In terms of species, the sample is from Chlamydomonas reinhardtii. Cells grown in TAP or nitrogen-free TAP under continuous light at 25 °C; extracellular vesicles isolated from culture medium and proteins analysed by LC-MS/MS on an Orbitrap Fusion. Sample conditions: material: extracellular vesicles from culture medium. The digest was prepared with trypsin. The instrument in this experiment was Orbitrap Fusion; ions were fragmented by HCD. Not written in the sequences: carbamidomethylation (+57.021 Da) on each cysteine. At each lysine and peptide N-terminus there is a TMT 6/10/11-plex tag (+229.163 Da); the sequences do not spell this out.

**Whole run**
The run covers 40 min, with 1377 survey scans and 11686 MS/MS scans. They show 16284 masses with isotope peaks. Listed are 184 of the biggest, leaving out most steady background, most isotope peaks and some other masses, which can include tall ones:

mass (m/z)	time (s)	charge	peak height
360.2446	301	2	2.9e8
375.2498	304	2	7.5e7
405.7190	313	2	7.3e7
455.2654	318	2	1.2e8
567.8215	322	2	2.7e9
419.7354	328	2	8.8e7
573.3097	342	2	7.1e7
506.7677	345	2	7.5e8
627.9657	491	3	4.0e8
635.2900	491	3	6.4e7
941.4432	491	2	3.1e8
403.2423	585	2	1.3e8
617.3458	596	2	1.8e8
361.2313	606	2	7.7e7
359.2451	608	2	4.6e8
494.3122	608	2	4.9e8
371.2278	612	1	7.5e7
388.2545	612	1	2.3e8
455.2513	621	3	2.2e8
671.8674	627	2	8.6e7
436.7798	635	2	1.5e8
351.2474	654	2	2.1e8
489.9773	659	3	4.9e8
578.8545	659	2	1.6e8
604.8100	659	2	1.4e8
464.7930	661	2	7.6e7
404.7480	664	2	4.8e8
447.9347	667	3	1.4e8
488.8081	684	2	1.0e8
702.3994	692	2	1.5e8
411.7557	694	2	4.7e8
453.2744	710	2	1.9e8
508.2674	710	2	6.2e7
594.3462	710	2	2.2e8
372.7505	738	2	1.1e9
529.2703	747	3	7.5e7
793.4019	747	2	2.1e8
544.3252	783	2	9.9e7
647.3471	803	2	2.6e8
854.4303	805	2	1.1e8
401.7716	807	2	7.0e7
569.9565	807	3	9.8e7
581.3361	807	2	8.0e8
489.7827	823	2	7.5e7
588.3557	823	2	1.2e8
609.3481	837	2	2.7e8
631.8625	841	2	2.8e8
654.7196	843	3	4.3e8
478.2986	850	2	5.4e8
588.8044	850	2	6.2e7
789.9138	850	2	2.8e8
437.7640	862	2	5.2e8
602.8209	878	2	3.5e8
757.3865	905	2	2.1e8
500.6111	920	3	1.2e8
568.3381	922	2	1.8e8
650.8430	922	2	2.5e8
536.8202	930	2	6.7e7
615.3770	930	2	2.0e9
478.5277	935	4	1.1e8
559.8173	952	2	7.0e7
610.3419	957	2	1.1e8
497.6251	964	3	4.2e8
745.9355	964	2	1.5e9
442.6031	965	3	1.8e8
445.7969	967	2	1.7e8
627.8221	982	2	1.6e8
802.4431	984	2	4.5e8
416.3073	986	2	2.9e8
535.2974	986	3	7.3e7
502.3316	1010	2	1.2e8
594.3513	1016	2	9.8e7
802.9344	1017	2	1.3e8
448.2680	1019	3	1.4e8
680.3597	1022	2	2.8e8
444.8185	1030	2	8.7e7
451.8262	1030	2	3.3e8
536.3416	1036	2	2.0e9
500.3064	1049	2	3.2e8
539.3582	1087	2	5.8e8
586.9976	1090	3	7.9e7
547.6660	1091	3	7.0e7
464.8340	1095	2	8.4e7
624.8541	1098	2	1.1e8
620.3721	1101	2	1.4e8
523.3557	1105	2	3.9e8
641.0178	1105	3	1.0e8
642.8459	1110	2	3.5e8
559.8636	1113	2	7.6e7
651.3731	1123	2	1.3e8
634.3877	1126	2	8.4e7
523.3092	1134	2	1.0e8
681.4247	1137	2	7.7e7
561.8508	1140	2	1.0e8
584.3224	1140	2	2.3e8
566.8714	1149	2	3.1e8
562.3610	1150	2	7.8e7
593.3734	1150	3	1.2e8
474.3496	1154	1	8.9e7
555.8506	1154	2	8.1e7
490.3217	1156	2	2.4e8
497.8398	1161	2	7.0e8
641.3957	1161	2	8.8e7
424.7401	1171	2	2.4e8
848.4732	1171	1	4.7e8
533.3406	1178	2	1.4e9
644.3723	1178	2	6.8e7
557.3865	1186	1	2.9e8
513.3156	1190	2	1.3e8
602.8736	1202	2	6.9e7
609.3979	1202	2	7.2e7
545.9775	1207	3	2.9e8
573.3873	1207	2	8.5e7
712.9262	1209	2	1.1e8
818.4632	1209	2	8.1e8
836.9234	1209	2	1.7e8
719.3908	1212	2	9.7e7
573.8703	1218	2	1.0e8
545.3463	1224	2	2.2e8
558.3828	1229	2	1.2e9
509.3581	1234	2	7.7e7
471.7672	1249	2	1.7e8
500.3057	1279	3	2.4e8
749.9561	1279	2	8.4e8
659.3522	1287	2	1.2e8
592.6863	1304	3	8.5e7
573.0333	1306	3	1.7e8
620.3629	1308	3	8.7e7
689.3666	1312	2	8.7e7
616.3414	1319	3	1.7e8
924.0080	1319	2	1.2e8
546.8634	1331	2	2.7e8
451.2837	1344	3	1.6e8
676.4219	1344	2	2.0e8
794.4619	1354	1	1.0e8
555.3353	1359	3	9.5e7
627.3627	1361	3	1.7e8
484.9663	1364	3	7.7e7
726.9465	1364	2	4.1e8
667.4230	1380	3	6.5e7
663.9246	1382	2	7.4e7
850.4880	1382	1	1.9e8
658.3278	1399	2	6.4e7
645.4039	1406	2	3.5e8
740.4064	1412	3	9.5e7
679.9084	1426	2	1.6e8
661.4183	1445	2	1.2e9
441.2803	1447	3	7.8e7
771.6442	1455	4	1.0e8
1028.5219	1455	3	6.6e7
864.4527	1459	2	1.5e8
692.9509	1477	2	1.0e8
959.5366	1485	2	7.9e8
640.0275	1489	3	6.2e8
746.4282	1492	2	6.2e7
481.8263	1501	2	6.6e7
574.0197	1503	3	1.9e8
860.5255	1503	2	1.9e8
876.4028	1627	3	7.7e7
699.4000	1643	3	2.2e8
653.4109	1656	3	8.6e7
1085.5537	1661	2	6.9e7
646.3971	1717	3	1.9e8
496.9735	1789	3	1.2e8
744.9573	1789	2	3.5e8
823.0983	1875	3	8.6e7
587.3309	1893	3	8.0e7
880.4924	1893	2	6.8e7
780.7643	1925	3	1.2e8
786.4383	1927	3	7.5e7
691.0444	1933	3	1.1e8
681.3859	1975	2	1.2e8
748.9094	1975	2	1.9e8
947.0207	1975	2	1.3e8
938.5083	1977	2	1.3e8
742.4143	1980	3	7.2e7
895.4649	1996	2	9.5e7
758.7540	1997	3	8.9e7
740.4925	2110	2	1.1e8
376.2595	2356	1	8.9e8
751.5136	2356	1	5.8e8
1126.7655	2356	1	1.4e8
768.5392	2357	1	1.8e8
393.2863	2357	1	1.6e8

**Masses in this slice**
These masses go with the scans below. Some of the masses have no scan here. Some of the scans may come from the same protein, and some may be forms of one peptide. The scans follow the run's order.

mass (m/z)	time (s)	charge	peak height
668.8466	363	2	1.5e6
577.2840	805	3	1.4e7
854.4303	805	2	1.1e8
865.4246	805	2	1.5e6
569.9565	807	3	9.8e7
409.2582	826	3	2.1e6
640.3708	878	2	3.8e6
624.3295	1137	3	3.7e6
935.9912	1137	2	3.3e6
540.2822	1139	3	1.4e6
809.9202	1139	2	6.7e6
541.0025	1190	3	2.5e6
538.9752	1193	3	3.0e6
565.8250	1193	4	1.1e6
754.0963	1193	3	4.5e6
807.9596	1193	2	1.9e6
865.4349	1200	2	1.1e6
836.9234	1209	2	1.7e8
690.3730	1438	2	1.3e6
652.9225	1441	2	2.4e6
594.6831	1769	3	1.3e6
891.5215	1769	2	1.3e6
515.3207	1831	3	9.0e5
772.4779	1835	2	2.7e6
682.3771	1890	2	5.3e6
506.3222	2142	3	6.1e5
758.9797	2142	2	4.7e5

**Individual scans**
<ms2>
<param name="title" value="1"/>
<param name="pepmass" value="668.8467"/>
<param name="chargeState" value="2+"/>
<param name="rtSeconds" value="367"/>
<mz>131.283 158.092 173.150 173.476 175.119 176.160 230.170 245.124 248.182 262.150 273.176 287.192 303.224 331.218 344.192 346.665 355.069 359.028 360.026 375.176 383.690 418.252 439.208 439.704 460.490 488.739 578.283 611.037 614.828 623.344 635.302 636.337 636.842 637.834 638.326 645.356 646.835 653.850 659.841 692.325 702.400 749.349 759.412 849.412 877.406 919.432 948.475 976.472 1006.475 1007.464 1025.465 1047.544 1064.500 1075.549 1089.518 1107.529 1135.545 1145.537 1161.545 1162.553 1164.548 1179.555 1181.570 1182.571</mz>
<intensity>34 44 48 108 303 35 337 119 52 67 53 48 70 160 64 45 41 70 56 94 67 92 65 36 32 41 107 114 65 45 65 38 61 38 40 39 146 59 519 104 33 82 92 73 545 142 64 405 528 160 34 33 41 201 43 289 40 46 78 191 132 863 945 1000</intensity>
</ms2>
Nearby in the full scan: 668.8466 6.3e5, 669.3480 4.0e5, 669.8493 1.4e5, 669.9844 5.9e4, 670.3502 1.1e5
Putative IDs:
#1 TSCGGGQVVSR - firm, 99%
Source protein: CUB domain-containing protein (CHLRE_02g094600v5, A0A2K3E1H0)
Identified fragments: y1-NH3+ (158.09), y1+ (175.12), whole tag (230.17), y2-NH3+ (245.12), y2+ (262.15), a1+ (303.22), b1+ (331.22), y3-NH3+ (344.19), b2+ (418.25), b3+ (578.28), b4+ (635.30), precursor-H2O++ (659.84), b5+ (692.33), y7+ (702.40), b6+ (749.35), y8+ (759.41), a7+ (849.41), b7+ (877.41), y9+ (919.43), a8+ (948.48), b8+ (976.47), y10+ (1006.48), a9+ (1047.54), b9+ (1075.55), b10-NH3+ (1145.54), b10+ (1162.55)

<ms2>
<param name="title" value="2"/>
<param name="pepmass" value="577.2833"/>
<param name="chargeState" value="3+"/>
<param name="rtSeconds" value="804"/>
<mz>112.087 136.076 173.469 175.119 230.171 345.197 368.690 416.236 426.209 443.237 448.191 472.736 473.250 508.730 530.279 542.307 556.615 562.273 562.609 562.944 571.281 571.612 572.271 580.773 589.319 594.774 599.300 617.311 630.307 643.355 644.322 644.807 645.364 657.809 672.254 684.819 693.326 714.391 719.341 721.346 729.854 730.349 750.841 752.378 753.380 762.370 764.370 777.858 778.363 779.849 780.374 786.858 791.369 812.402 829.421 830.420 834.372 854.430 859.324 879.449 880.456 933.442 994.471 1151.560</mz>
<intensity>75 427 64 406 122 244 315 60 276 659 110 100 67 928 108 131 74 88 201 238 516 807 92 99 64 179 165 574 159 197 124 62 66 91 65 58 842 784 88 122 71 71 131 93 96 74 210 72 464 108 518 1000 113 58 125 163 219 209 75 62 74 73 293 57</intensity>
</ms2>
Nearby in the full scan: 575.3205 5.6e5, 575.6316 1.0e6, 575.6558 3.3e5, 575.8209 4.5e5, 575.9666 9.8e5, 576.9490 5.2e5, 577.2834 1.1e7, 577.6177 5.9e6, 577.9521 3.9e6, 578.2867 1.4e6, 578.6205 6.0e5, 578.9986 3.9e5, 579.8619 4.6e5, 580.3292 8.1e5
Putative IDs:
#1 DAGGSYVDATVPGNR + a sodium ion in place of a proton (+21.982 Da) (site open) - good, 90%
Source protein: Pherophorin domain-containing protein (CHLRE_11g468359v5, A0A2K3D849)
Identified fragments: immonium R-NH3 (112.09), immonium Y (136.08), y1+ (175.12), whole tag (230.17), b1+ (345.20), b2+ (416.24), y8++ (426.21), y4+ (443.24), b4+ (530.28), y5+ (542.31), precursor-H2O+++ (571.28), precursor-NH3+++ (571.61), a5+ (589.32), b5-H2O+ (599.30), b5+ (617.31), y6+ (643.36), y13++ (657.81), y14-NH3++ (684.82), y14++ (693.33), y7+ (714.39), a6+ (752.38), b6-H2O+ (762.37), b6+ (780.37), y8-NH3+ (834.37), b7+ (879.45), y9-NH3+ (933.44)

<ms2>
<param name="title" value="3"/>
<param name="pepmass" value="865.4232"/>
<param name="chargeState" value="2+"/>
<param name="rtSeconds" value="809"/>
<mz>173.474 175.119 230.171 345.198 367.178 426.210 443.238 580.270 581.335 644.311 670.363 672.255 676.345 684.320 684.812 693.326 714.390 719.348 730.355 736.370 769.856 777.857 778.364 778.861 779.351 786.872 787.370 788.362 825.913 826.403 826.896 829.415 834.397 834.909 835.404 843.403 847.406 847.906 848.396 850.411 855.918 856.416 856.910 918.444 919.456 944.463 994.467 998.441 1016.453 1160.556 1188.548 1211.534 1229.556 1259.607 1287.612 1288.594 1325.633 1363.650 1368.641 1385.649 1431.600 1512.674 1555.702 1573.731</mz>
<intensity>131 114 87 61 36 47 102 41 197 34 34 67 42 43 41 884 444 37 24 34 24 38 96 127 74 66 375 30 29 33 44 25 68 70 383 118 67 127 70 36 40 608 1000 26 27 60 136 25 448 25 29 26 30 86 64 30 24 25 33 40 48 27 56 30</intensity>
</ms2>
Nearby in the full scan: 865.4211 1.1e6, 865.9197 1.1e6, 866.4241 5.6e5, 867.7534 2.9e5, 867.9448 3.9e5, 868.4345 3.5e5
Putative IDs: no peptide assigned

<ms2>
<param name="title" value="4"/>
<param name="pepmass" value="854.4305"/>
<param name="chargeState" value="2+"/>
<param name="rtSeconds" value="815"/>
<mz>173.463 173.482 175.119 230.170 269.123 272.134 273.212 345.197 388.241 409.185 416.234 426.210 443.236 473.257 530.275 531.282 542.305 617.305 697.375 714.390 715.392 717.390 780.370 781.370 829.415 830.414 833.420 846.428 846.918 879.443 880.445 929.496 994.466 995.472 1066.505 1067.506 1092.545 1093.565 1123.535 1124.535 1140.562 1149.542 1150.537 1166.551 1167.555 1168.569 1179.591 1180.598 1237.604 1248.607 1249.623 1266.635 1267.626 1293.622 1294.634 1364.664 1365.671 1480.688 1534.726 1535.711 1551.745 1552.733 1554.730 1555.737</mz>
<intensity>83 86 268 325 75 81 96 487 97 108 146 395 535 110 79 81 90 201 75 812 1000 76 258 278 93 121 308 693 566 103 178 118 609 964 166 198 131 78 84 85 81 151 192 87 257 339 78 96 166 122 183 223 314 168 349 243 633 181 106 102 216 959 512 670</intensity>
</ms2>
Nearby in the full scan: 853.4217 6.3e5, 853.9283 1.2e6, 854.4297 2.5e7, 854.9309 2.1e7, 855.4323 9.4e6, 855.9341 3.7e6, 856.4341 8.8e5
Relative to scan 2, this peptide measures about 21.98 Da lighter. Recurring here: that scan's b4+, b5+, b6+, b7+, y1+, y4+, y5+ and y7+.
Putative IDs:
#1 DAGGSYVDATVPGNR - firm, 99%
Source protein: Pherophorin domain-containing protein (CHLRE_11g468359v5, A0A2K3D849)
Identified fragments: y1+ (175.12), whole tag (230.17), int(PGN) (269.12), y2-NH3+ (272.13), b1+ (345.20), a2+ (388.24), b2+ (416.23), y4-NH3+ (426.21), y4+ (443.24), b3+ (473.26), b4+ (530.28), y5+ (542.31), b5+ (617.31), y7+ (714.39), b6+ (780.37), y8+ (829.42), b7+ (879.44), b8+ (994.47), b10+ (1166.55)

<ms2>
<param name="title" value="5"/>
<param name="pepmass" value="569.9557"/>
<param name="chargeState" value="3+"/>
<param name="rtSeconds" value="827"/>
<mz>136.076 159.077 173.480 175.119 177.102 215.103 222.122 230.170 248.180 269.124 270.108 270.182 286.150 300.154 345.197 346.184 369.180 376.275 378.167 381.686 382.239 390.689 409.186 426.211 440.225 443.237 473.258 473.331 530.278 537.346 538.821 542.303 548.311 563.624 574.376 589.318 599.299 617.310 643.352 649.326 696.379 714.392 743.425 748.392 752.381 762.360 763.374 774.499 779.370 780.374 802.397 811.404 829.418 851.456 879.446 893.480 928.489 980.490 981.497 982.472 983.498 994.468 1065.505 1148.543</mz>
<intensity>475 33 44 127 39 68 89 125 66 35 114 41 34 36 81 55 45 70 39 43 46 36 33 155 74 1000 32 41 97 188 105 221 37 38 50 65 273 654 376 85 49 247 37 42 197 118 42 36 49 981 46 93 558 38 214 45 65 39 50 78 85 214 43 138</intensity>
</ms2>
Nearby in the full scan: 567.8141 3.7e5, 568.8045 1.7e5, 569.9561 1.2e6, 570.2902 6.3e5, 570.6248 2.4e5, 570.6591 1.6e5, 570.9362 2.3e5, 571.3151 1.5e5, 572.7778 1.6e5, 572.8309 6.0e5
The same neutral mass as scan 4, at another charge and at about the same time. Recurring here: that scan's b6+, b7+, b8+, y1+, y4+, y5+, y7+ and y8+.
Putative IDs:
#1 DAGGSYVDATVPGNR - firm, 99%
Source protein: Pherophorin domain-containing protein (CHLRE_11g468359v5, A0A2K3D849)
Identified fragments: immonium Y (136.08), y1+ (175.12), int(VD) (215.10), y4++ (222.12), whole tag (230.17), int(PGN) (269.12), b1+ (345.20), y3+ (346.18), int(YVD) (378.17), y4-NH3+ (426.21), y4+ (443.24), b3+ (473.26), b4+ (530.28), y5+ (542.30), a5+ (589.32), b5-H2O+ (599.30), b5+ (617.31), y6+ (643.35), y7-H2O+ (696.38), y7+ (714.39), a6+ (752.38), b6-H2O+ (762.36), b6+ (780.37), y8-H2O+ (811.40), y8+ (829.42), b7+ (879.45), y9+ (928.49), b8+ (994.47), b9+ (1065.51), b10-H2O+ (1148.54)

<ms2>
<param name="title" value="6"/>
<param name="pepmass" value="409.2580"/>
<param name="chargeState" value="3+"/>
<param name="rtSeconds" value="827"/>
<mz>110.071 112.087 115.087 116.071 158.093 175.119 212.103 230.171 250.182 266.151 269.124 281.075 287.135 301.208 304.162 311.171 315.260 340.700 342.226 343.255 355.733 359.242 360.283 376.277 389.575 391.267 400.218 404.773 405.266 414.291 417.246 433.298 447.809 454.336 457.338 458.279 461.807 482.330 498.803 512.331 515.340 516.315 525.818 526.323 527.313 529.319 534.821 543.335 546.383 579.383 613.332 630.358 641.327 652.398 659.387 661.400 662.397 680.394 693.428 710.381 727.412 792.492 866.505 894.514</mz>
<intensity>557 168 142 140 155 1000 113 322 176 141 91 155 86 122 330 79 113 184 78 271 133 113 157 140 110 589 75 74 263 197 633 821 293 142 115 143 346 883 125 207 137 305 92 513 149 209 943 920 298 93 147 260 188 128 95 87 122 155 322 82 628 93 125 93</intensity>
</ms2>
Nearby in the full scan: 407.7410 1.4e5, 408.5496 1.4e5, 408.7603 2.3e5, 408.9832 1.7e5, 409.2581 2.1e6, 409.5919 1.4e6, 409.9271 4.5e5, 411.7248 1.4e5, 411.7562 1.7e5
Putative IDs:
#1 LRPNVLER - firm, 99%
Source protein: Coatomer subunit beta (CHLRE_04g217921v5, A0A2K3DTG4)
Identified fragments: immonium R-NH3 (112.09), y1-NH3+ (158.09), y1+ (175.12), int(PN) (212.10), whole tag (230.17), b2++ (250.18), y2-NH3+ (287.14), y2+ (304.16), int(PNV) (311.17), a1+ (315.26), b1+ (343.26), b4++ (355.73), y3-NH3+ (400.22), b5++ (405.27), y3+ (417.25), b6++ (461.81), b2-NH3+ (482.33), y4+ (516.32), b7++ (526.32), b3-NH3+ (579.38), y5-NH3+ (613.33), y5+ (630.36), b4-NH3+ (693.43), y6-NH3+ (710.38), y6+ (727.41), b5-NH3+ (792.49)

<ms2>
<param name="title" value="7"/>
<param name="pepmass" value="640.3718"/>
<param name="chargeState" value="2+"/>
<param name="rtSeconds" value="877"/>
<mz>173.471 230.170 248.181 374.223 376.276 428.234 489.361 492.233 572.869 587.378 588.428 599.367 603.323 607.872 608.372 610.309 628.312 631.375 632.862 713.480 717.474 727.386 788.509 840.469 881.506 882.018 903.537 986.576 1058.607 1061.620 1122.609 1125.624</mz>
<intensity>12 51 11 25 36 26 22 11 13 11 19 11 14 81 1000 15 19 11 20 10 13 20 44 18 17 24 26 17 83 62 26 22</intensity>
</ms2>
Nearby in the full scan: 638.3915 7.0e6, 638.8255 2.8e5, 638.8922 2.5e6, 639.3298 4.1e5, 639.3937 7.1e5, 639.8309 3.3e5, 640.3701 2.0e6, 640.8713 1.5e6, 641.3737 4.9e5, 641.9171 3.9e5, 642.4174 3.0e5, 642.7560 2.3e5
Putative IDs:
#1 M[+15.9949]DAEVLK - good, 90%
Source protein: Large ribosomal subunit protein uL18 C-terminal eukaryotes domain-containing protein (CHLRE_14g621450v5, A8HP55)
Identified fragments: whole tag (230.17), y1+ (376.28), b2-CH4SO+ (428.23), y2+ (489.36), b2+ (492.23), y3+ (588.43), precursor-CH4SO++ (608.37), b4-CH4SO+ (628.31), y4+ (717.47), b5-CH4SO+ (727.39), y5+ (788.51), b6-CH4SO+ (840.47), y6+ (903.54)

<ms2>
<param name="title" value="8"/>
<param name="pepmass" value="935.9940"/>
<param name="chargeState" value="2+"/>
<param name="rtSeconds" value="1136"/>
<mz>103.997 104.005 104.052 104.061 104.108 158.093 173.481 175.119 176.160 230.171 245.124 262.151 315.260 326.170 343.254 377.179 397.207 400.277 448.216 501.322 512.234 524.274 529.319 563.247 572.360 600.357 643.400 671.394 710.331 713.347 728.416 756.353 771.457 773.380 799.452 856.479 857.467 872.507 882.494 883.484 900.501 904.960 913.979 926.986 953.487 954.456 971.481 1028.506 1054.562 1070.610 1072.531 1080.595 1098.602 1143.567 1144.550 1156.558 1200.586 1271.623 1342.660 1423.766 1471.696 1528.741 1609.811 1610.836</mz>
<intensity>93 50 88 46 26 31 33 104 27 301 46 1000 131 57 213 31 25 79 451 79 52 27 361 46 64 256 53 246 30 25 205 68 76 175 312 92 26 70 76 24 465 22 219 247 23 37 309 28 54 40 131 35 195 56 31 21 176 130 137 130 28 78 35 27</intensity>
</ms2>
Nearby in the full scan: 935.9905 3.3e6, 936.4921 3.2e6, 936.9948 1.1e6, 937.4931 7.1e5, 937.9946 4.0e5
Putative IDs:
#1 LGEAAGATPTPLDADSR - firm, 99%
Source protein: Coatomer subunit beta (CHLRE_04g217921v5, A0A2K3DTG4)
Identified fragments: y1-NH3+ (158.09), y1+ (175.12), whole tag (230.17), y2-NH3+ (245.12), y2+ (262.15), a1+ (315.26), int(PLD) (326.17), b1+ (343.25), y3+ (377.18), int(TPTP) (397.21), b2+ (400.28), y4+ (448.22), a3+ (501.32), int(PLDAD) (512.23), int(PTPLD) (524.27), b3+ (529.32), y5+ (563.25), a4+ (572.36), b4+ (600.36), a5+ (643.40), b5+ (671.39), b6+ (728.42), y7-NH3+ (756.35), a7+ (771.46), y7+ (773.38), b7+ (799.45), a8+ (872.51), b8-H2O+ (882.49), b8+ (900.50), precursor-H2O++ (926.99), y9-NH3+ (954.46), y9+ (971.48), a10+ (1070.61), y10+ (1072.53), b10-H2O+ (1080.60), b10+ (1098.60), y11+ (1143.57), y12+ (1200.59), y13+ (1271.62), y14+ (1342.66), b13+ (1423.77), y15+ (1471.70)

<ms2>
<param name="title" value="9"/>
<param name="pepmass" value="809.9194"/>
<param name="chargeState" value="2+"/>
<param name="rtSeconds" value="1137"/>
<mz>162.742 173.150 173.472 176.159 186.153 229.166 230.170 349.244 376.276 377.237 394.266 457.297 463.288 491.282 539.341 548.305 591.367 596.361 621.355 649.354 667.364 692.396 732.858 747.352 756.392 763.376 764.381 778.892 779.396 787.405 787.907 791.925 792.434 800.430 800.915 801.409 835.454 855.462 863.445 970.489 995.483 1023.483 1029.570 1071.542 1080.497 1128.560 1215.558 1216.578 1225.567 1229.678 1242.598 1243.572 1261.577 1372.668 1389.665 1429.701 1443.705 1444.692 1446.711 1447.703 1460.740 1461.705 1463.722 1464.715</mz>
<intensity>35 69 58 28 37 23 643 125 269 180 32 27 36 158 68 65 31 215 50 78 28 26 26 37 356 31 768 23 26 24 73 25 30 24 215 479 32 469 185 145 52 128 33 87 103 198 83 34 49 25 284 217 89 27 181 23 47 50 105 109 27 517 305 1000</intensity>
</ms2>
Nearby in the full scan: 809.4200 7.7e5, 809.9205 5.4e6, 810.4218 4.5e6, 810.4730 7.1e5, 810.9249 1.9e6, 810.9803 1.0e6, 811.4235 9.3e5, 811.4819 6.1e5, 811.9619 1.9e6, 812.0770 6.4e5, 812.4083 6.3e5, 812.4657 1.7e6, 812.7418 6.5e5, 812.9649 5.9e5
Putative IDs:
#1 FNGTDVCGYK - firm, 99%
Source protein: Pherophorin domain-containing protein (CHLRE_11g468359v5, A0A2K3D849)
Identified fragments: whole tag (230.17), a1+ (349.24), y1+ (376.28), b1+ (377.24), a2+ (463.29), b2+ (491.28), y2+ (539.34), b3+ (548.31), y3+ (596.36), a4+ (621.36), b4+ (649.35), b5-NH3+ (747.35), y4+ (756.39), b5+ (764.38), precursor-H2O++ (800.92), precursor-NH3++ (801.41), a6+ (835.45), y5+ (855.46), b6+ (863.45), y6+ (970.49), a7+ (995.48), b7+ (1023.48), y7+ (1071.54), b8+ (1080.50), y8+ (1128.56), b9-H2O+ (1225.57), y9+ (1242.60), b9+ (1243.57)

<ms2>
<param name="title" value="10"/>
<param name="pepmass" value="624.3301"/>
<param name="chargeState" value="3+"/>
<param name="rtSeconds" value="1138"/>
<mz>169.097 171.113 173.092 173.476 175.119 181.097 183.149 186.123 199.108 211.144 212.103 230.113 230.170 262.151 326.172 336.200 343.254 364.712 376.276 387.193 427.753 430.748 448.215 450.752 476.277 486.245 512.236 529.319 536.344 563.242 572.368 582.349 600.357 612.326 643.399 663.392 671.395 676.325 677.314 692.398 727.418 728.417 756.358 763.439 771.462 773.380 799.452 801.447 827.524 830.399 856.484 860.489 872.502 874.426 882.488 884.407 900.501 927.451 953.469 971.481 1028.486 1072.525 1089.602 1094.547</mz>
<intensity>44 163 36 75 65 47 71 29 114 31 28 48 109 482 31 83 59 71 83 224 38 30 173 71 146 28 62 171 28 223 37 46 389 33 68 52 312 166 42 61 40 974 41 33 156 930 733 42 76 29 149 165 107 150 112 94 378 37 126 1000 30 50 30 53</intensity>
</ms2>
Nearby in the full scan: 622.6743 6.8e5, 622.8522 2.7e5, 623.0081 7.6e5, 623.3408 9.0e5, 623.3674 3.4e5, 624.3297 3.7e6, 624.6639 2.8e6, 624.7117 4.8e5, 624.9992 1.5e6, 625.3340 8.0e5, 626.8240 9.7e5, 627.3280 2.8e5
The same neutral mass as scan 8, at another charge and at about the same time. Shared peaks include scan 8's b8+, y1+, y2+, y4+, y5+, y7+, y9+ and y10+.
Putative IDs:
#1 LGEAAGATPTPLDADSR - firm, 99%
Source protein: Coatomer subunit beta (CHLRE_04g217921v5, A0A2K3DTG4)
Identified fragments: int(TP-CO) (171.11), int(AT) (173.09), y1+ (175.12), int(TP-H2O) (181.10), int(PL-CO) (183.15), int(TP) (199.11), int(PL) (211.14), int(GAT-H2O) (212.10), int(GAT) (230.11), whole tag (230.17), y2+ (262.15), int(PLD) (326.17), b1+ (343.25), y7++ (387.19), y4+ (448.22), y9++ (486.25), int(PLDAD) (512.24), b3+ (529.32), y5+ (563.24), b4-H2O+ (582.35), b4+ (600.36), a5+ (643.40), b5+ (671.40), y6+ (676.33), b6+ (728.42), y7-NH3+ (756.36), a7+ (771.46), y7+ (773.38), b7+ (799.45), a8+ (872.50), y8+ (874.43), b8-H2O+ (882.49), b8+ (900.50), y9-H2O+ (953.47), y9+ (971.48), y10+ (1072.53)

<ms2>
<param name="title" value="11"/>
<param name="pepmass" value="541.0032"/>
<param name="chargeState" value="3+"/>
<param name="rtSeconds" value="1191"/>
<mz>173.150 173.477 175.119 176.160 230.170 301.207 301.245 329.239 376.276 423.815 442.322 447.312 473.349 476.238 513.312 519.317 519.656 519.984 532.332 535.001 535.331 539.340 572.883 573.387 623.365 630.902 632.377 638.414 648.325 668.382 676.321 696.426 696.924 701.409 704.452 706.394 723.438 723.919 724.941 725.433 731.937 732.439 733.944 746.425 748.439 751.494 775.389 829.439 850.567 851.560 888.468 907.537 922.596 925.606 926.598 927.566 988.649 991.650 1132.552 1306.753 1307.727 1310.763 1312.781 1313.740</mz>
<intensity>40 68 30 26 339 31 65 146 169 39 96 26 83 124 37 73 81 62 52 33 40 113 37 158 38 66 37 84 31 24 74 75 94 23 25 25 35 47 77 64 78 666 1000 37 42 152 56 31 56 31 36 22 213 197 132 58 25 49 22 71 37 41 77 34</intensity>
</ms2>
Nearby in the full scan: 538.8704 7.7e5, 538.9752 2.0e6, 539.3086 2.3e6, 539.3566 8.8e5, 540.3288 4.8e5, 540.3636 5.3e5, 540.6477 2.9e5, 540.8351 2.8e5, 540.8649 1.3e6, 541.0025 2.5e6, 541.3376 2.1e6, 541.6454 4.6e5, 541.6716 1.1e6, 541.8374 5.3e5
Putative IDs:
#1 MDAEVLKK - firm, 99%
Source protein: Large ribosomal subunit protein uL18 C-terminal eukaryotes domain-containing protein (CHLRE_14g621450v5, A8HP55)
Identified fragments: whole tag (230.17), y1+ (376.28), y3++ (423.82), y4++ (473.35), b2+ (476.24), precursor-H2O+++ (535.00), precursor-NH3+++ (535.33), y6++ (573.39), b7++ (623.37), y7++ (630.90), a4+ (648.33), b4+ (676.32), b5+ (775.39), b6+ (888.47)

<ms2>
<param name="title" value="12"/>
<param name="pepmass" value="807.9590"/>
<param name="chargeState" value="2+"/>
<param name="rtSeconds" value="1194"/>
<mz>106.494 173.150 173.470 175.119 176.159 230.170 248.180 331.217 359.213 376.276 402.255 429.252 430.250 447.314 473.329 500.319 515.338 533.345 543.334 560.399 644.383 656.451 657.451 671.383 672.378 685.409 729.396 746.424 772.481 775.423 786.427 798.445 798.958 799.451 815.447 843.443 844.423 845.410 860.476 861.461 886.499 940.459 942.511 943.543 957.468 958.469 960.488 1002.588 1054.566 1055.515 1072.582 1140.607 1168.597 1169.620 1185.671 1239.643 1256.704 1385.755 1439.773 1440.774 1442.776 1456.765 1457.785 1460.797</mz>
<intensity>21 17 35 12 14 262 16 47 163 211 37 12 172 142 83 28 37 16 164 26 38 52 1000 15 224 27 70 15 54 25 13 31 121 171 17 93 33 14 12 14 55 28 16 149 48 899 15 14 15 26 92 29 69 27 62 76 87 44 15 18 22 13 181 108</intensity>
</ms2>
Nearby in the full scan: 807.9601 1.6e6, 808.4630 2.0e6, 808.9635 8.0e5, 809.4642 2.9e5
Putative IDs:
#1 EALEGNDPLAK - firm, 99%
Source protein: Coatomer subunit beta (CHLRE_04g217921v5, A0A2K3DTG4)
Identified fragments: whole tag (230.17), a1+ (331.22), b1+ (359.21), y1+ (376.28), a2+ (402.26), b2+ (430.25), y2+ (447.31), a3+ (515.34), b3+ (543.33), y3+ (560.40), a4+ (644.38), y4+ (657.45), b4+ (672.38), b5+ (729.40), y5+ (772.48), precursor-H2O++ (798.96), precursor-NH3++ (799.45), a6+ (815.45), b6+ (843.44), b7-H2O+ (940.46), y7+ (943.54), b7+ (958.47), y8-H2O+ (1054.57), b8+ (1055.52), y8+ (1072.58), a9+ (1140.61), b9+ (1168.60), y9+ (1185.67), b10+ (1239.64), y10+ (1256.70)

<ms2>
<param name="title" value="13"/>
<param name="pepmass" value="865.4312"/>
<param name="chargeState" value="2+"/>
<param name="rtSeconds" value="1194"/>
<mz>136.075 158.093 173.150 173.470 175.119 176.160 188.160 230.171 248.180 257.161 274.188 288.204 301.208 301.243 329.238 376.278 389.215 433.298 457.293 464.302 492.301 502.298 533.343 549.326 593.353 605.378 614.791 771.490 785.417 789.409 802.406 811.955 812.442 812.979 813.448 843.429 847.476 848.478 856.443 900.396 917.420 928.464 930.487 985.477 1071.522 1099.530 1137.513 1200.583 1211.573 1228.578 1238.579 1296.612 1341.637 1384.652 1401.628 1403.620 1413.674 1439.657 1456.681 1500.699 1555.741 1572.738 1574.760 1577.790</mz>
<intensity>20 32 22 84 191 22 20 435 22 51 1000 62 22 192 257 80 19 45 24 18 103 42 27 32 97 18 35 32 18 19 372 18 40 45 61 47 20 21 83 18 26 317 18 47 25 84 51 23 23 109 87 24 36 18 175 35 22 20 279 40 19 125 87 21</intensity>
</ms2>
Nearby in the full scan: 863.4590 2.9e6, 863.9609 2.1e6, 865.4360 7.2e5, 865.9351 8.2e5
Putative IDs: not identified

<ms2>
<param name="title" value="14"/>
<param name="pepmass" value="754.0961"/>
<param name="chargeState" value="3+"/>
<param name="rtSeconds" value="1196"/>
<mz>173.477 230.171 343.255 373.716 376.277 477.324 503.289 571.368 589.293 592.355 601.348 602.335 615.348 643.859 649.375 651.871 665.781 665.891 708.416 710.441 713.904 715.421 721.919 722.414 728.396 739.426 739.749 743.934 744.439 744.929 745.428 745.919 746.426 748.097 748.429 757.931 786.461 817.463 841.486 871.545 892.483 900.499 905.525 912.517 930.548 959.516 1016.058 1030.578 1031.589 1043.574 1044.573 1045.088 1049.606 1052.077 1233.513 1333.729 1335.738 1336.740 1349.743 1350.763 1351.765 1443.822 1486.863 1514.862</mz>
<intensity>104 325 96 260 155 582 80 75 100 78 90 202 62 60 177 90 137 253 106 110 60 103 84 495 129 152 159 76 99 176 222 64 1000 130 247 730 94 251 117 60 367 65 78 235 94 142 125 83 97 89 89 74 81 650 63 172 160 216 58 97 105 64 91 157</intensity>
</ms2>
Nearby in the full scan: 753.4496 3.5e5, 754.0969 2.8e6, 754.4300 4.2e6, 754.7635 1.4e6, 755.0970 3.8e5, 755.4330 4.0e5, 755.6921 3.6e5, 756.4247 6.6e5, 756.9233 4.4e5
Putative IDs:
#1 LVERPQNYTLAPGDTK - firm, 99%
Source protein: Coatomer subunit beta (CHLRE_04g217921v5, A0A2K3DTG4)
Identified fragments: whole tag (230.17), b1+ (343.26), y5++ (373.72), y1+ (376.28), y2+ (477.32), b3+ (571.37), y3+ (592.36), b8++ (615.35), y4+ (649.38), b4-NH3+ (710.44), b10-NH3++ (713.90), b10++ (722.41), y5+ (746.43), precursor-H2O+++ (748.10), precursor-H2O+++ 13C (748.43), b11++ (757.93), y6+ (817.46), b14++ (892.48), y7+ (930.55), y15++ (959.52), y8+ (1031.59), b7-NH3+ (1049.61), b10+ (1443.82), a11+ (1486.86), b11+ (1514.86)

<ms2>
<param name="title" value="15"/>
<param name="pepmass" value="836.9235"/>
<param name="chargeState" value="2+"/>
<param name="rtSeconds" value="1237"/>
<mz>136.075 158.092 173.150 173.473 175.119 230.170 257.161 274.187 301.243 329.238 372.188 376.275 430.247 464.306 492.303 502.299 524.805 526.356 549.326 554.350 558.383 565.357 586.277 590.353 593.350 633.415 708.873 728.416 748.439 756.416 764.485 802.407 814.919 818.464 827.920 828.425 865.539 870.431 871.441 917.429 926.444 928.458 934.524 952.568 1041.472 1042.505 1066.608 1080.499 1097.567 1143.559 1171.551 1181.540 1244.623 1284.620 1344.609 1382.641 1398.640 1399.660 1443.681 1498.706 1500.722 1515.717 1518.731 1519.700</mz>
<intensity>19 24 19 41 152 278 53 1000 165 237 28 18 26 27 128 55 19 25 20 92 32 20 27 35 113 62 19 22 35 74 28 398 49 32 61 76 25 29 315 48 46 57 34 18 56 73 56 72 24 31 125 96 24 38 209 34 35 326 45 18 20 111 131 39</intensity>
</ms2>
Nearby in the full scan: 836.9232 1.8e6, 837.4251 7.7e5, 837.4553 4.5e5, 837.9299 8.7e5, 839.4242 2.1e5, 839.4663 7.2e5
Putative IDs:
#1 VYTYDGNELDVR - firm, 99%
Source protein: Pherophorin domain-containing protein (CHLRE_11g468359v5, A0A2K3D849)
Identified fragments: immonium Y (136.08), y1-NH3+ (158.09), y1+ (175.12), whole tag (230.17), y2-NH3+ (257.16), y2+ (274.19), a1+ (301.24), b1+ (329.24), y3-NH3+ (372.19), a2+ (464.31), b2+ (492.30), y4+ (502.30), a3+ (565.36), b3+ (593.35), a4+ (728.42), b4+ (756.42), y7+ (802.41), precursor-H2O++ (827.92), precursor-H2O++ 13C (828.43), b5+ (871.44), y8+ (917.43), b6+ (928.46), b7+ (1042.51), y9+ (1080.50), a8+ (1143.56), b8+ (1171.55), y10+ (1181.54), y11+ (1344.61), b10-NH3+ (1382.64), b10+ (1399.66)

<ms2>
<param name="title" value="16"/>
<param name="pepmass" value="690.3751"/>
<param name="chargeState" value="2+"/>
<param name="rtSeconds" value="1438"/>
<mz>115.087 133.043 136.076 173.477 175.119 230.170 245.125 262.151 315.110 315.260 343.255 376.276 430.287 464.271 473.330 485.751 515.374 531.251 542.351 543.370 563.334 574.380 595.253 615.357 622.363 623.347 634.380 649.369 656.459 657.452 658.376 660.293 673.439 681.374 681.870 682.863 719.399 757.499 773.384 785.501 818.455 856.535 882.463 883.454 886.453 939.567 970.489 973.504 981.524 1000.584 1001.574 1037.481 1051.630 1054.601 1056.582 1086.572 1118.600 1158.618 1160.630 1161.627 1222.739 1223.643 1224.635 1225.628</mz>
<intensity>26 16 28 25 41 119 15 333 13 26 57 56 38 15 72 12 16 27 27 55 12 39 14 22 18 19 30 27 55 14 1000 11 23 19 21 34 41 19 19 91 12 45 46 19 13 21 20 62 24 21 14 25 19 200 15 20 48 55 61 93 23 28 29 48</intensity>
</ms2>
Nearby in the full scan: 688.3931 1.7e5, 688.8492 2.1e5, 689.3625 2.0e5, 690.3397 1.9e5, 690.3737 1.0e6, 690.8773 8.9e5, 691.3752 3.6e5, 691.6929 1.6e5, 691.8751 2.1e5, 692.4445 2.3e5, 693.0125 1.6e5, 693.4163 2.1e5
Putative IDs:
#1 LSLLEAM[+15.9949]DSR - firm, 99%
Source protein: CUB domain-containing protein (CHLRE_02g094600v5, A0A2K3E1H0)
Identified fragments: y1+ (175.12), whole tag (230.17), y2-NH3+ (245.13), y2+ (262.15), a1+ (315.26), b1+ (343.26), b2+ (430.29), a3+ (515.37), y5-CH4SO+ (531.25), b3+ (543.37), y5+ (595.25), b4+ (656.46), precursor-CH4SO++ (658.38), y6-CH4SO+ (660.29), precursor-H2O++ (681.37), precursor-H2O++ 13C (681.87), a5+ (757.50), y7-CH4SO+ (773.38), b5+ (785.50), b6+ (856.54), b7-CH4SO+ (939.57), b8-CH4SO+ (1054.60), b8+ (1118.60)

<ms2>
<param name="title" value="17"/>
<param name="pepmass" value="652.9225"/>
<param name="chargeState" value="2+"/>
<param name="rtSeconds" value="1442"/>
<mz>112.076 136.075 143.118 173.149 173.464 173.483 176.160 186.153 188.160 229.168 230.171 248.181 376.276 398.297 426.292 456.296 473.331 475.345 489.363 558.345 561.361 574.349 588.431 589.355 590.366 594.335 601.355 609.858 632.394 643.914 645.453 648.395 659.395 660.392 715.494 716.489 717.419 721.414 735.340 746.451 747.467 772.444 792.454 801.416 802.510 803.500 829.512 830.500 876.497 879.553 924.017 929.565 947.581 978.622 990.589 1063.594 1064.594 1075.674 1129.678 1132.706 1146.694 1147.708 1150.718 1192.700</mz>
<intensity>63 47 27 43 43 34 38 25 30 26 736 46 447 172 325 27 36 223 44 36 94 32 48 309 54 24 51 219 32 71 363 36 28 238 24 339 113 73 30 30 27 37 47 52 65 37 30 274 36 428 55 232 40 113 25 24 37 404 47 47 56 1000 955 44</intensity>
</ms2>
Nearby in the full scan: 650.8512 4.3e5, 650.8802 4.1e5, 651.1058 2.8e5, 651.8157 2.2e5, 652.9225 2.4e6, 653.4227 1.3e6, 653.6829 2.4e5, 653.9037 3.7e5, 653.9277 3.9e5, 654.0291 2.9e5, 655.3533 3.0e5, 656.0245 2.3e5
Putative IDs:
#1 PVYAGLVK - firm, 99%
Source protein: Pherophorin domain-containing protein (CHLRE_11g468359v5, A0A2K3D849)
Identified fragments: immonium Y (136.08), whole tag (230.17), y1+ (376.28), a2+ (398.30), b2+ (426.29), y2+ (475.35), a3+ (561.36), y3+ (588.43), b3+ (589.36), a4+ (632.39), precursor-H2O++ (643.91), y4+ (645.45), b4+ (660.39), y5+ (716.49), b5+ (717.42), a6+ (802.51), b6+ (830.50), y6+ (879.55), b7+ (929.57), y7+ (978.62)

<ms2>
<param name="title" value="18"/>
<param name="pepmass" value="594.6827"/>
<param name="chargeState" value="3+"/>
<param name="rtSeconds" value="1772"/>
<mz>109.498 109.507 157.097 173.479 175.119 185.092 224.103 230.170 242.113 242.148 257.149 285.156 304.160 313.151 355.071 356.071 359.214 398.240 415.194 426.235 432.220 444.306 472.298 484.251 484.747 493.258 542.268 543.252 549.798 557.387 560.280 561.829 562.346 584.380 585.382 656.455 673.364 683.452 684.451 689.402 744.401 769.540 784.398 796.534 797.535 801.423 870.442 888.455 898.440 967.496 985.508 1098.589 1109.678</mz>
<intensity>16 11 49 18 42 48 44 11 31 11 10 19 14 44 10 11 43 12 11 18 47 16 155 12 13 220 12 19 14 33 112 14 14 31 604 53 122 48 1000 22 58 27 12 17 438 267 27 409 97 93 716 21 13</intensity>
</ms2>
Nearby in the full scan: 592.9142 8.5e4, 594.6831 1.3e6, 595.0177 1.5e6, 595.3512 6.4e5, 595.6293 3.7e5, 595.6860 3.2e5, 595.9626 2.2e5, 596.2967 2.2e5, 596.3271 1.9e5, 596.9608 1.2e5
Putative IDs:
#1 ELLVLPSGALQQER - firm, 99%
Source protein: CUB domain-containing protein (CHLRE_02g094600v5, A0A2K3E1H0)
Identified fragments: int(PS-CO) (157.10), y1+ (175.12), int(PS) (185.09), int(PSG-H2O) (224.10), whole tag (230.17), int(PSG) (242.11), int(LQ) (242.15), y2+ (304.16), int(PSGA) (313.15), b1+ (359.21), y3-NH3+ (415.19), int(PSGAL) (426.24), y3+ (432.22), a2+ (444.31), b2+ (472.30), y9-H2O++ (484.25), y9-NH3++ (484.75), y9++ (493.26), y4-H2O+ (542.27), y4-NH3+ (543.25), y10++ (549.80), a3+ (557.39), y4+ (560.28), b3+ (585.38), a4+ (656.46), y5+ (673.36), b4+ (684.45), y6+ (744.40), a5+ (769.54), y7-NH3+ (784.40), b5+ (797.54), y7+ (801.42), y8-H2O+ (870.44), y8+ (888.46), y9-H2O+ (967.50), y9+ (985.51), y10+ (1098.59), b9+ (1109.68)

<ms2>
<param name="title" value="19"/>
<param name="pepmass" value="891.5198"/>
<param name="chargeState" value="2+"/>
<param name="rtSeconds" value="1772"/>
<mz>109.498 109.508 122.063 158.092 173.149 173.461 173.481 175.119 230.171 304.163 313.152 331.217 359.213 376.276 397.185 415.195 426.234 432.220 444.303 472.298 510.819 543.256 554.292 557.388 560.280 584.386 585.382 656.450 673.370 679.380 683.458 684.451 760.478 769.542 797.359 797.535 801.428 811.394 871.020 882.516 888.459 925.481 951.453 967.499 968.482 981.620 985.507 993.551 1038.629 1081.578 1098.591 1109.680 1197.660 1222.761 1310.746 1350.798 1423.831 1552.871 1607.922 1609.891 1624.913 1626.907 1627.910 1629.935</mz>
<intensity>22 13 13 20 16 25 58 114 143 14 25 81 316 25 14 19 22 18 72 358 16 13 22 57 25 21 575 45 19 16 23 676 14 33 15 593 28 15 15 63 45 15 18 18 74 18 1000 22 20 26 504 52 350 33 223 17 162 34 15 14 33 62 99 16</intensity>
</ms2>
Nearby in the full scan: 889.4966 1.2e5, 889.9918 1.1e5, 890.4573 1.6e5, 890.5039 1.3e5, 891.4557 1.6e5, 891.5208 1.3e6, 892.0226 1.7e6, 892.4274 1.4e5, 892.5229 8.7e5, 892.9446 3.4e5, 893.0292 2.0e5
The same neutral mass as scan 18, at another charge and at about the same time. Recurring here: scan 18's y2+, y3+, y4+, y5+, y7+, y8+, y9+ and y10+.
Putative IDs:
#1 ELLVLPSGALQQER - firm, 99%
Source protein: CUB domain-containing protein (CHLRE_02g094600v5, A0A2K3E1H0)
Identified fragments: y1-NH3+ (158.09), y1+ (175.12), whole tag (230.17), y2+ (304.16), int(PSGA) (313.15), a1+ (331.22), b1+ (359.21), y3-NH3+ (415.20), int(PSGAL) (426.23), y3+ (432.22), a2+ (444.30), b2+ (472.30), y4-NH3+ (543.26), int(PSGALQ) (554.29), a3+ (557.39), y4+ (560.28), b3+ (585.38), y5+ (673.37), b4+ (684.45), a5+ (769.54), b5+ (797.54), y7+ (801.43), precursor-H2O++ (882.52), y8+ (888.46), y9-H2O+ (967.50), y9-NH3+ (968.48), b7+ (981.62), y9+ (985.51), y10+ (1098.59), b9+ (1109.68), y11+ (1197.66), b10+ (1222.76), y12+ (1310.75), y13+ (1423.83), b13+ (1607.92)

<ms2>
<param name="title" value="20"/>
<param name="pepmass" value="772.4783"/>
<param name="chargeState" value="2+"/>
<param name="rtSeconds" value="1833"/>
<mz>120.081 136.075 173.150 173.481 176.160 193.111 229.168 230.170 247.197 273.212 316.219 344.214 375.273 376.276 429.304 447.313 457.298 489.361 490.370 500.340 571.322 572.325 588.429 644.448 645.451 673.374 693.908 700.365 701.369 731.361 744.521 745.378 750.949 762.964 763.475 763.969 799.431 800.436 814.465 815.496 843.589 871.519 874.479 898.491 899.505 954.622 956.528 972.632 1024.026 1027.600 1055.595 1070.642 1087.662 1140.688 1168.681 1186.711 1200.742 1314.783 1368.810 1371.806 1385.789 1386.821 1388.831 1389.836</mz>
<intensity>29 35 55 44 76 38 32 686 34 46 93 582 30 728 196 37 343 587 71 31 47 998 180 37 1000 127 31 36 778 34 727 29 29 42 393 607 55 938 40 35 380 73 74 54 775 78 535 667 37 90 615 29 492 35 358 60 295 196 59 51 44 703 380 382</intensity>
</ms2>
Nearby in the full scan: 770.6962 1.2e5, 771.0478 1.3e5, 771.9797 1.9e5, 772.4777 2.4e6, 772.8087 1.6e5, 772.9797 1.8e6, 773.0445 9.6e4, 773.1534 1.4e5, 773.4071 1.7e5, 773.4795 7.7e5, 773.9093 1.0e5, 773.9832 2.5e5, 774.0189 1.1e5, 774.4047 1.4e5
Putative IDs:
#1 NIDEVVGVLK - firm, 99%
Source protein: Coatomer subunit beta (CHLRE_04g217921v5, A0A2K3DTG4)
Identified fragments: whole tag (230.17), a1+ (316.22), b1+ (344.21), y1+ (376.28), a2+ (429.30), b2+ (457.30), y2+ (489.36), b3+ (572.33), y3+ (588.43), y4+ (645.45), a4+ (673.37), b4+ (701.37), y5+ (744.52), precursor-H2O++ (763.48), precursor-NH3++ (763.97), b5+ (800.44), y6+ (843.59), b6+ (899.51), y7-H2O+ (954.62), b7+ (956.53), y7+ (972.63), a8+ (1027.60), b8+ (1055.60), y8+ (1087.66), a9+ (1140.69), b9+ (1168.68), y9+ (1200.74)

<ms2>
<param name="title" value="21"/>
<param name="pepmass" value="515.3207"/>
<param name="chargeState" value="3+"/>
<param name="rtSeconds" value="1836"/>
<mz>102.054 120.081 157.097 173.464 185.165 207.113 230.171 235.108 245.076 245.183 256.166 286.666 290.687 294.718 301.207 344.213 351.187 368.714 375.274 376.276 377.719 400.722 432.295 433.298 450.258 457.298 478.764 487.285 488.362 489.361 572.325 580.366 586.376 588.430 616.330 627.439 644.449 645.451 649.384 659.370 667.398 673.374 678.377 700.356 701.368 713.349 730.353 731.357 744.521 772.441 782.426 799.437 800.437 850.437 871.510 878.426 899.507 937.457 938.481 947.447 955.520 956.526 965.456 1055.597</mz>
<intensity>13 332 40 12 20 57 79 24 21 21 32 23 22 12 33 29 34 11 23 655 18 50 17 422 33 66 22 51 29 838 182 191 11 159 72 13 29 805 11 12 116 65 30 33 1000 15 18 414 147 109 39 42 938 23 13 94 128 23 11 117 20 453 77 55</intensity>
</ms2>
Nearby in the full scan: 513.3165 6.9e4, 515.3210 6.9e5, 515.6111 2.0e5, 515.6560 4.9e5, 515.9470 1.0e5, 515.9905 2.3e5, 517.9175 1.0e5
Same neutral mass as scan 20, in a different charge state and at about the same time. Shared peaks include scan 20's b6+, b7+, b8+, y1+, y2+, y3+, y4+ and y5+.
Putative IDs:
#1 NIDEVVGVLK - firm, 99%
Source protein: Coatomer subunit beta (CHLRE_04g217921v5, A0A2K3DTG4)
Identified fragments: immonium E (102.05), int(VG) (157.10), whole tag (230.17), int(DE) (245.08), y2++ (245.18), int(VVG) (256.17), y3++ (294.72), b1+ (344.21), y1+ (376.28), b2+ (457.30), y2+ (489.36), b3+ (572.33), y3+ (588.43), y4-H2O+ (627.44), y4+ (645.45), a4+ (673.37), b4+ (701.37), y5+ (744.52), a5+ (772.44), b5-H2O+ (782.43), b5+ (800.44), a6+ (871.51), b6+ (899.51), b7+ (956.53), b8+ (1055.60)
Likely also present: AWEDFSFGK, charge 3, m/z 515.61; its peaks: y2+ (433.30), b2+ (487.29), y3+ (580.37), b3+ (616.33), y4+ (667.40), b4+ (731.36), b5+ (878.43), b6+ (965.46)

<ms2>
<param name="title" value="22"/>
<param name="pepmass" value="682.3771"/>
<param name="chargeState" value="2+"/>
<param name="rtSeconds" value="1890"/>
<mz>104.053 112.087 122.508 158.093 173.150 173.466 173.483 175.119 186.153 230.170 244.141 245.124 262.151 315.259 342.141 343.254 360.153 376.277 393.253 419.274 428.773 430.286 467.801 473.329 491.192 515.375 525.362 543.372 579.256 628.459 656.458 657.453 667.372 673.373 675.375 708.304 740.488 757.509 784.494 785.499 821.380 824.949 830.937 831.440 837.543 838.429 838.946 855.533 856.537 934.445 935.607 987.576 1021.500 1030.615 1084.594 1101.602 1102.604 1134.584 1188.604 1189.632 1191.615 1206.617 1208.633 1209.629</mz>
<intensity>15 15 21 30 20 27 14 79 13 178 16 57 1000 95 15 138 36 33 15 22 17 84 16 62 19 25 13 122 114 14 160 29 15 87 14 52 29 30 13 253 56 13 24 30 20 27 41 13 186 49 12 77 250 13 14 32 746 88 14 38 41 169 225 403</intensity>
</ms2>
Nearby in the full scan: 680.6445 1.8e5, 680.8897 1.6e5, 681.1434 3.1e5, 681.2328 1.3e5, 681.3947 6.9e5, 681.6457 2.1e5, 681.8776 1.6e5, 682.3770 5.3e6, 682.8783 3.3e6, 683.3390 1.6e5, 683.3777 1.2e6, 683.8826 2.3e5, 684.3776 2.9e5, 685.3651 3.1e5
Compared with scan 16, this peptide measures about 16.00 Da lighter. Recurring here: that scan's b1+, b2+, b3+, b4+, b5+, b6+, y1+ and y2+. Shifted by that mass: that scan's b8+ to 1102.60, y5+ to 579.26.
Putative IDs:
#1 LSLLEAMDSR - firm, 99%
Source protein: CUB domain-containing protein (CHLRE_02g094600v5, A0A2K3E1H0)
Identified fragments: immonium M (104.05), immonium R-NH3 (112.09), y1-NH3+ (158.09), y1+ (175.12), whole tag (230.17), y2-H2O+ (244.14), y2-NH3+ (245.12), y2+ (262.15), a1+ (315.26), b1+ (343.25), y3-NH3+ (360.15), b2+ (430.29), y4-NH3+ (491.19), a3+ (515.38), b3-H2O+ (525.36), b3+ (543.37), y5+ (579.26), a4+ (628.46), b4+ (656.46), precursor-H2O++ (673.37), y6+ (708.30), a5+ (757.51), b5+ (785.50), y7+ (821.38), b6+ (856.54), b7+ (987.58), y9+ (1021.50), b8-H2O+ (1084.59), b8+ (1102.60), b9+ (1189.63)

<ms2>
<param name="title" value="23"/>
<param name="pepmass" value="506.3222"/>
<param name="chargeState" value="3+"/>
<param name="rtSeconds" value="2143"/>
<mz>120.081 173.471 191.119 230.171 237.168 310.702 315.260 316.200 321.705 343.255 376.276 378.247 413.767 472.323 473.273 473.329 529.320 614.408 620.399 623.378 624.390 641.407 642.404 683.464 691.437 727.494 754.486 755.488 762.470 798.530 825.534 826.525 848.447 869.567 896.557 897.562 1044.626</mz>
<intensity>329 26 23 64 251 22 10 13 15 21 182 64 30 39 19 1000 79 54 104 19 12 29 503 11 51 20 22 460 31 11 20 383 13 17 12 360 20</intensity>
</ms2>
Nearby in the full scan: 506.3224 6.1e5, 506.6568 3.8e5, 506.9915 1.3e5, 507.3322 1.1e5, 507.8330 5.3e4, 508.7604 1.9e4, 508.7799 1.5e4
Putative IDs:
#1 IEGLLAAFPK - firm, 99%
Source protein: Coatomer subunit delta (CHLRE_02g089100v5, A8I901)
Identified fragments: immonium F (120.08), whole tag (230.17), y2++ (237.17), y3++ (310.70), a1+ (315.26), b1+ (343.26), y1+ (376.28), y2+ (473.33), b3+ (529.32), a4+ (614.41), y3+ (620.40), b4-H2O+ (624.39), b4+ (642.40), y4+ (691.44), a5+ (727.49), b5+ (755.49), y5+ (762.47), a6+ (798.53), b6+ (826.53), a7+ (869.57), b7+ (897.56), b8+ (1044.63)

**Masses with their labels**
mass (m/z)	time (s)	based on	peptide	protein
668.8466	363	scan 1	TSCGGGQVVSR	CUB domain-containing protein (A0A2K3E1H0)
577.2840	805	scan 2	DAGGSYVDATVPGNR with a sodium ion in place of a proton (+21.982 Da) (unlocalised)	Pherophorin domain-containing protein (A0A2K3D849)
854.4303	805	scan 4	DAGGSYVDATVPGNR	Pherophorin domain-containing protein (A0A2K3D849)
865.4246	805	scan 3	unknown	-
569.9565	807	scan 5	DAGGSYVDATVPGNR	Pherophorin domain-containing protein (A0A2K3D849)
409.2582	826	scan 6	LRPNVLER	Coatomer subunit beta (A0A2K3DTG4)
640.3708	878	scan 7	M[+15.9949]DAEVLK	Large ribosomal subunit protein uL18 C-terminal eukaryotes domain-containing protein (A8HP55)
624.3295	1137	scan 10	LGEAAGATPTPLDADSR	Coatomer subunit beta (A0A2K3DTG4)
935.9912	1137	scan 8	LGEAAGATPTPLDADSR	Coatomer subunit beta (A0A2K3DTG4)
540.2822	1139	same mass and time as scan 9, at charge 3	FNGTDVCGYK	Pherophorin domain-containing protein (A0A2K3D849)
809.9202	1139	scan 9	FNGTDVCGYK	Pherophorin domain-containing protein (A0A2K3D849)
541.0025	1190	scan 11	MDAEVLKK	Large ribosomal subunit protein uL18 C-terminal eukaryotes domain-containing protein (A8HP55)
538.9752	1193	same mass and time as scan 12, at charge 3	EALEGNDPLAK	Coatomer subunit beta (A0A2K3DTG4)
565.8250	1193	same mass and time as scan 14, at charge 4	LVERPQNYTLAPGDTK	Coatomer subunit beta (A0A2K3DTG4)
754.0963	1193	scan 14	LVERPQNYTLAPGDTK	Coatomer subunit beta (A0A2K3DTG4)
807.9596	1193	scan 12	EALEGNDPLAK	Coatomer subunit beta (A0A2K3DTG4)
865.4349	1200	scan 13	unknown	-
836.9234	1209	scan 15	VYTYDGNELDVR	Pherophorin domain-containing protein (A0A2K3D849)
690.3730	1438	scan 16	LSLLEAM[+15.9949]DSR	CUB domain-containing protein (A0A2K3E1H0)
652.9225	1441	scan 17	PVYAGLVK	Pherophorin domain-containing protein (A0A2K3D849)
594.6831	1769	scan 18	ELLVLPSGALQQER	CUB domain-containing protein (A0A2K3E1H0)
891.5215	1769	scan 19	ELLVLPSGALQQER	CUB domain-containing protein (A0A2K3E1H0)
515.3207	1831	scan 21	NIDEVVGVLK	Coatomer subunit beta (A0A2K3DTG4)
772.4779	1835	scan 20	NIDEVVGVLK	Coatomer subunit beta (A0A2K3DTG4)
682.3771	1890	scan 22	LSLLEAMDSR	CUB domain-containing protein (A0A2K3E1H0)
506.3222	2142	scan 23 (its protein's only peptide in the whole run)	IEGLLAAFPK	Coatomer subunit delta (A8I901) (rests on one peptide)
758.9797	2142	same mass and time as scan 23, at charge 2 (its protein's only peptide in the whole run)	IEGLLAAFPK	Coatomer subunit delta (A8I901) (rests on one peptide)

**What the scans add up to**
- Scans 1, 16, 18, 19 and 22: 3 peptides of CUB domain-containing protein (CHLRE_02g094600v5, A0A2K3E1H0). These scans cover residues 153-163, 211-224 and 1288-1297 of its 2627 residues.
- Scans 2, 4, 5, 9, 15 and 17: 4 peptides of Pherophorin domain-containing protein (CHLRE_11g468359v5, A0A2K3D849). These scans cover residues 418-425, 429-440, 630-644 and 658-667 of its 704 residues.
- Scans 6, 8, 10, 12, 14, 20 and 21: 5 peptides of Coatomer subunit beta (CHLRE_04g217921v5, A0A2K3DTG4). These scans cover residues 26-36, 350-359, 431-438, 605-621 and 776-791 of its 966 residues.
- Scans 7 and 11: 2 peptides of Large ribosomal subunit protein uL18 C-terminal eukaryotes domain-containing protein (CHLRE_14g621450v5, A8HP55). These scans cover residues 190-197 of its 293 residues.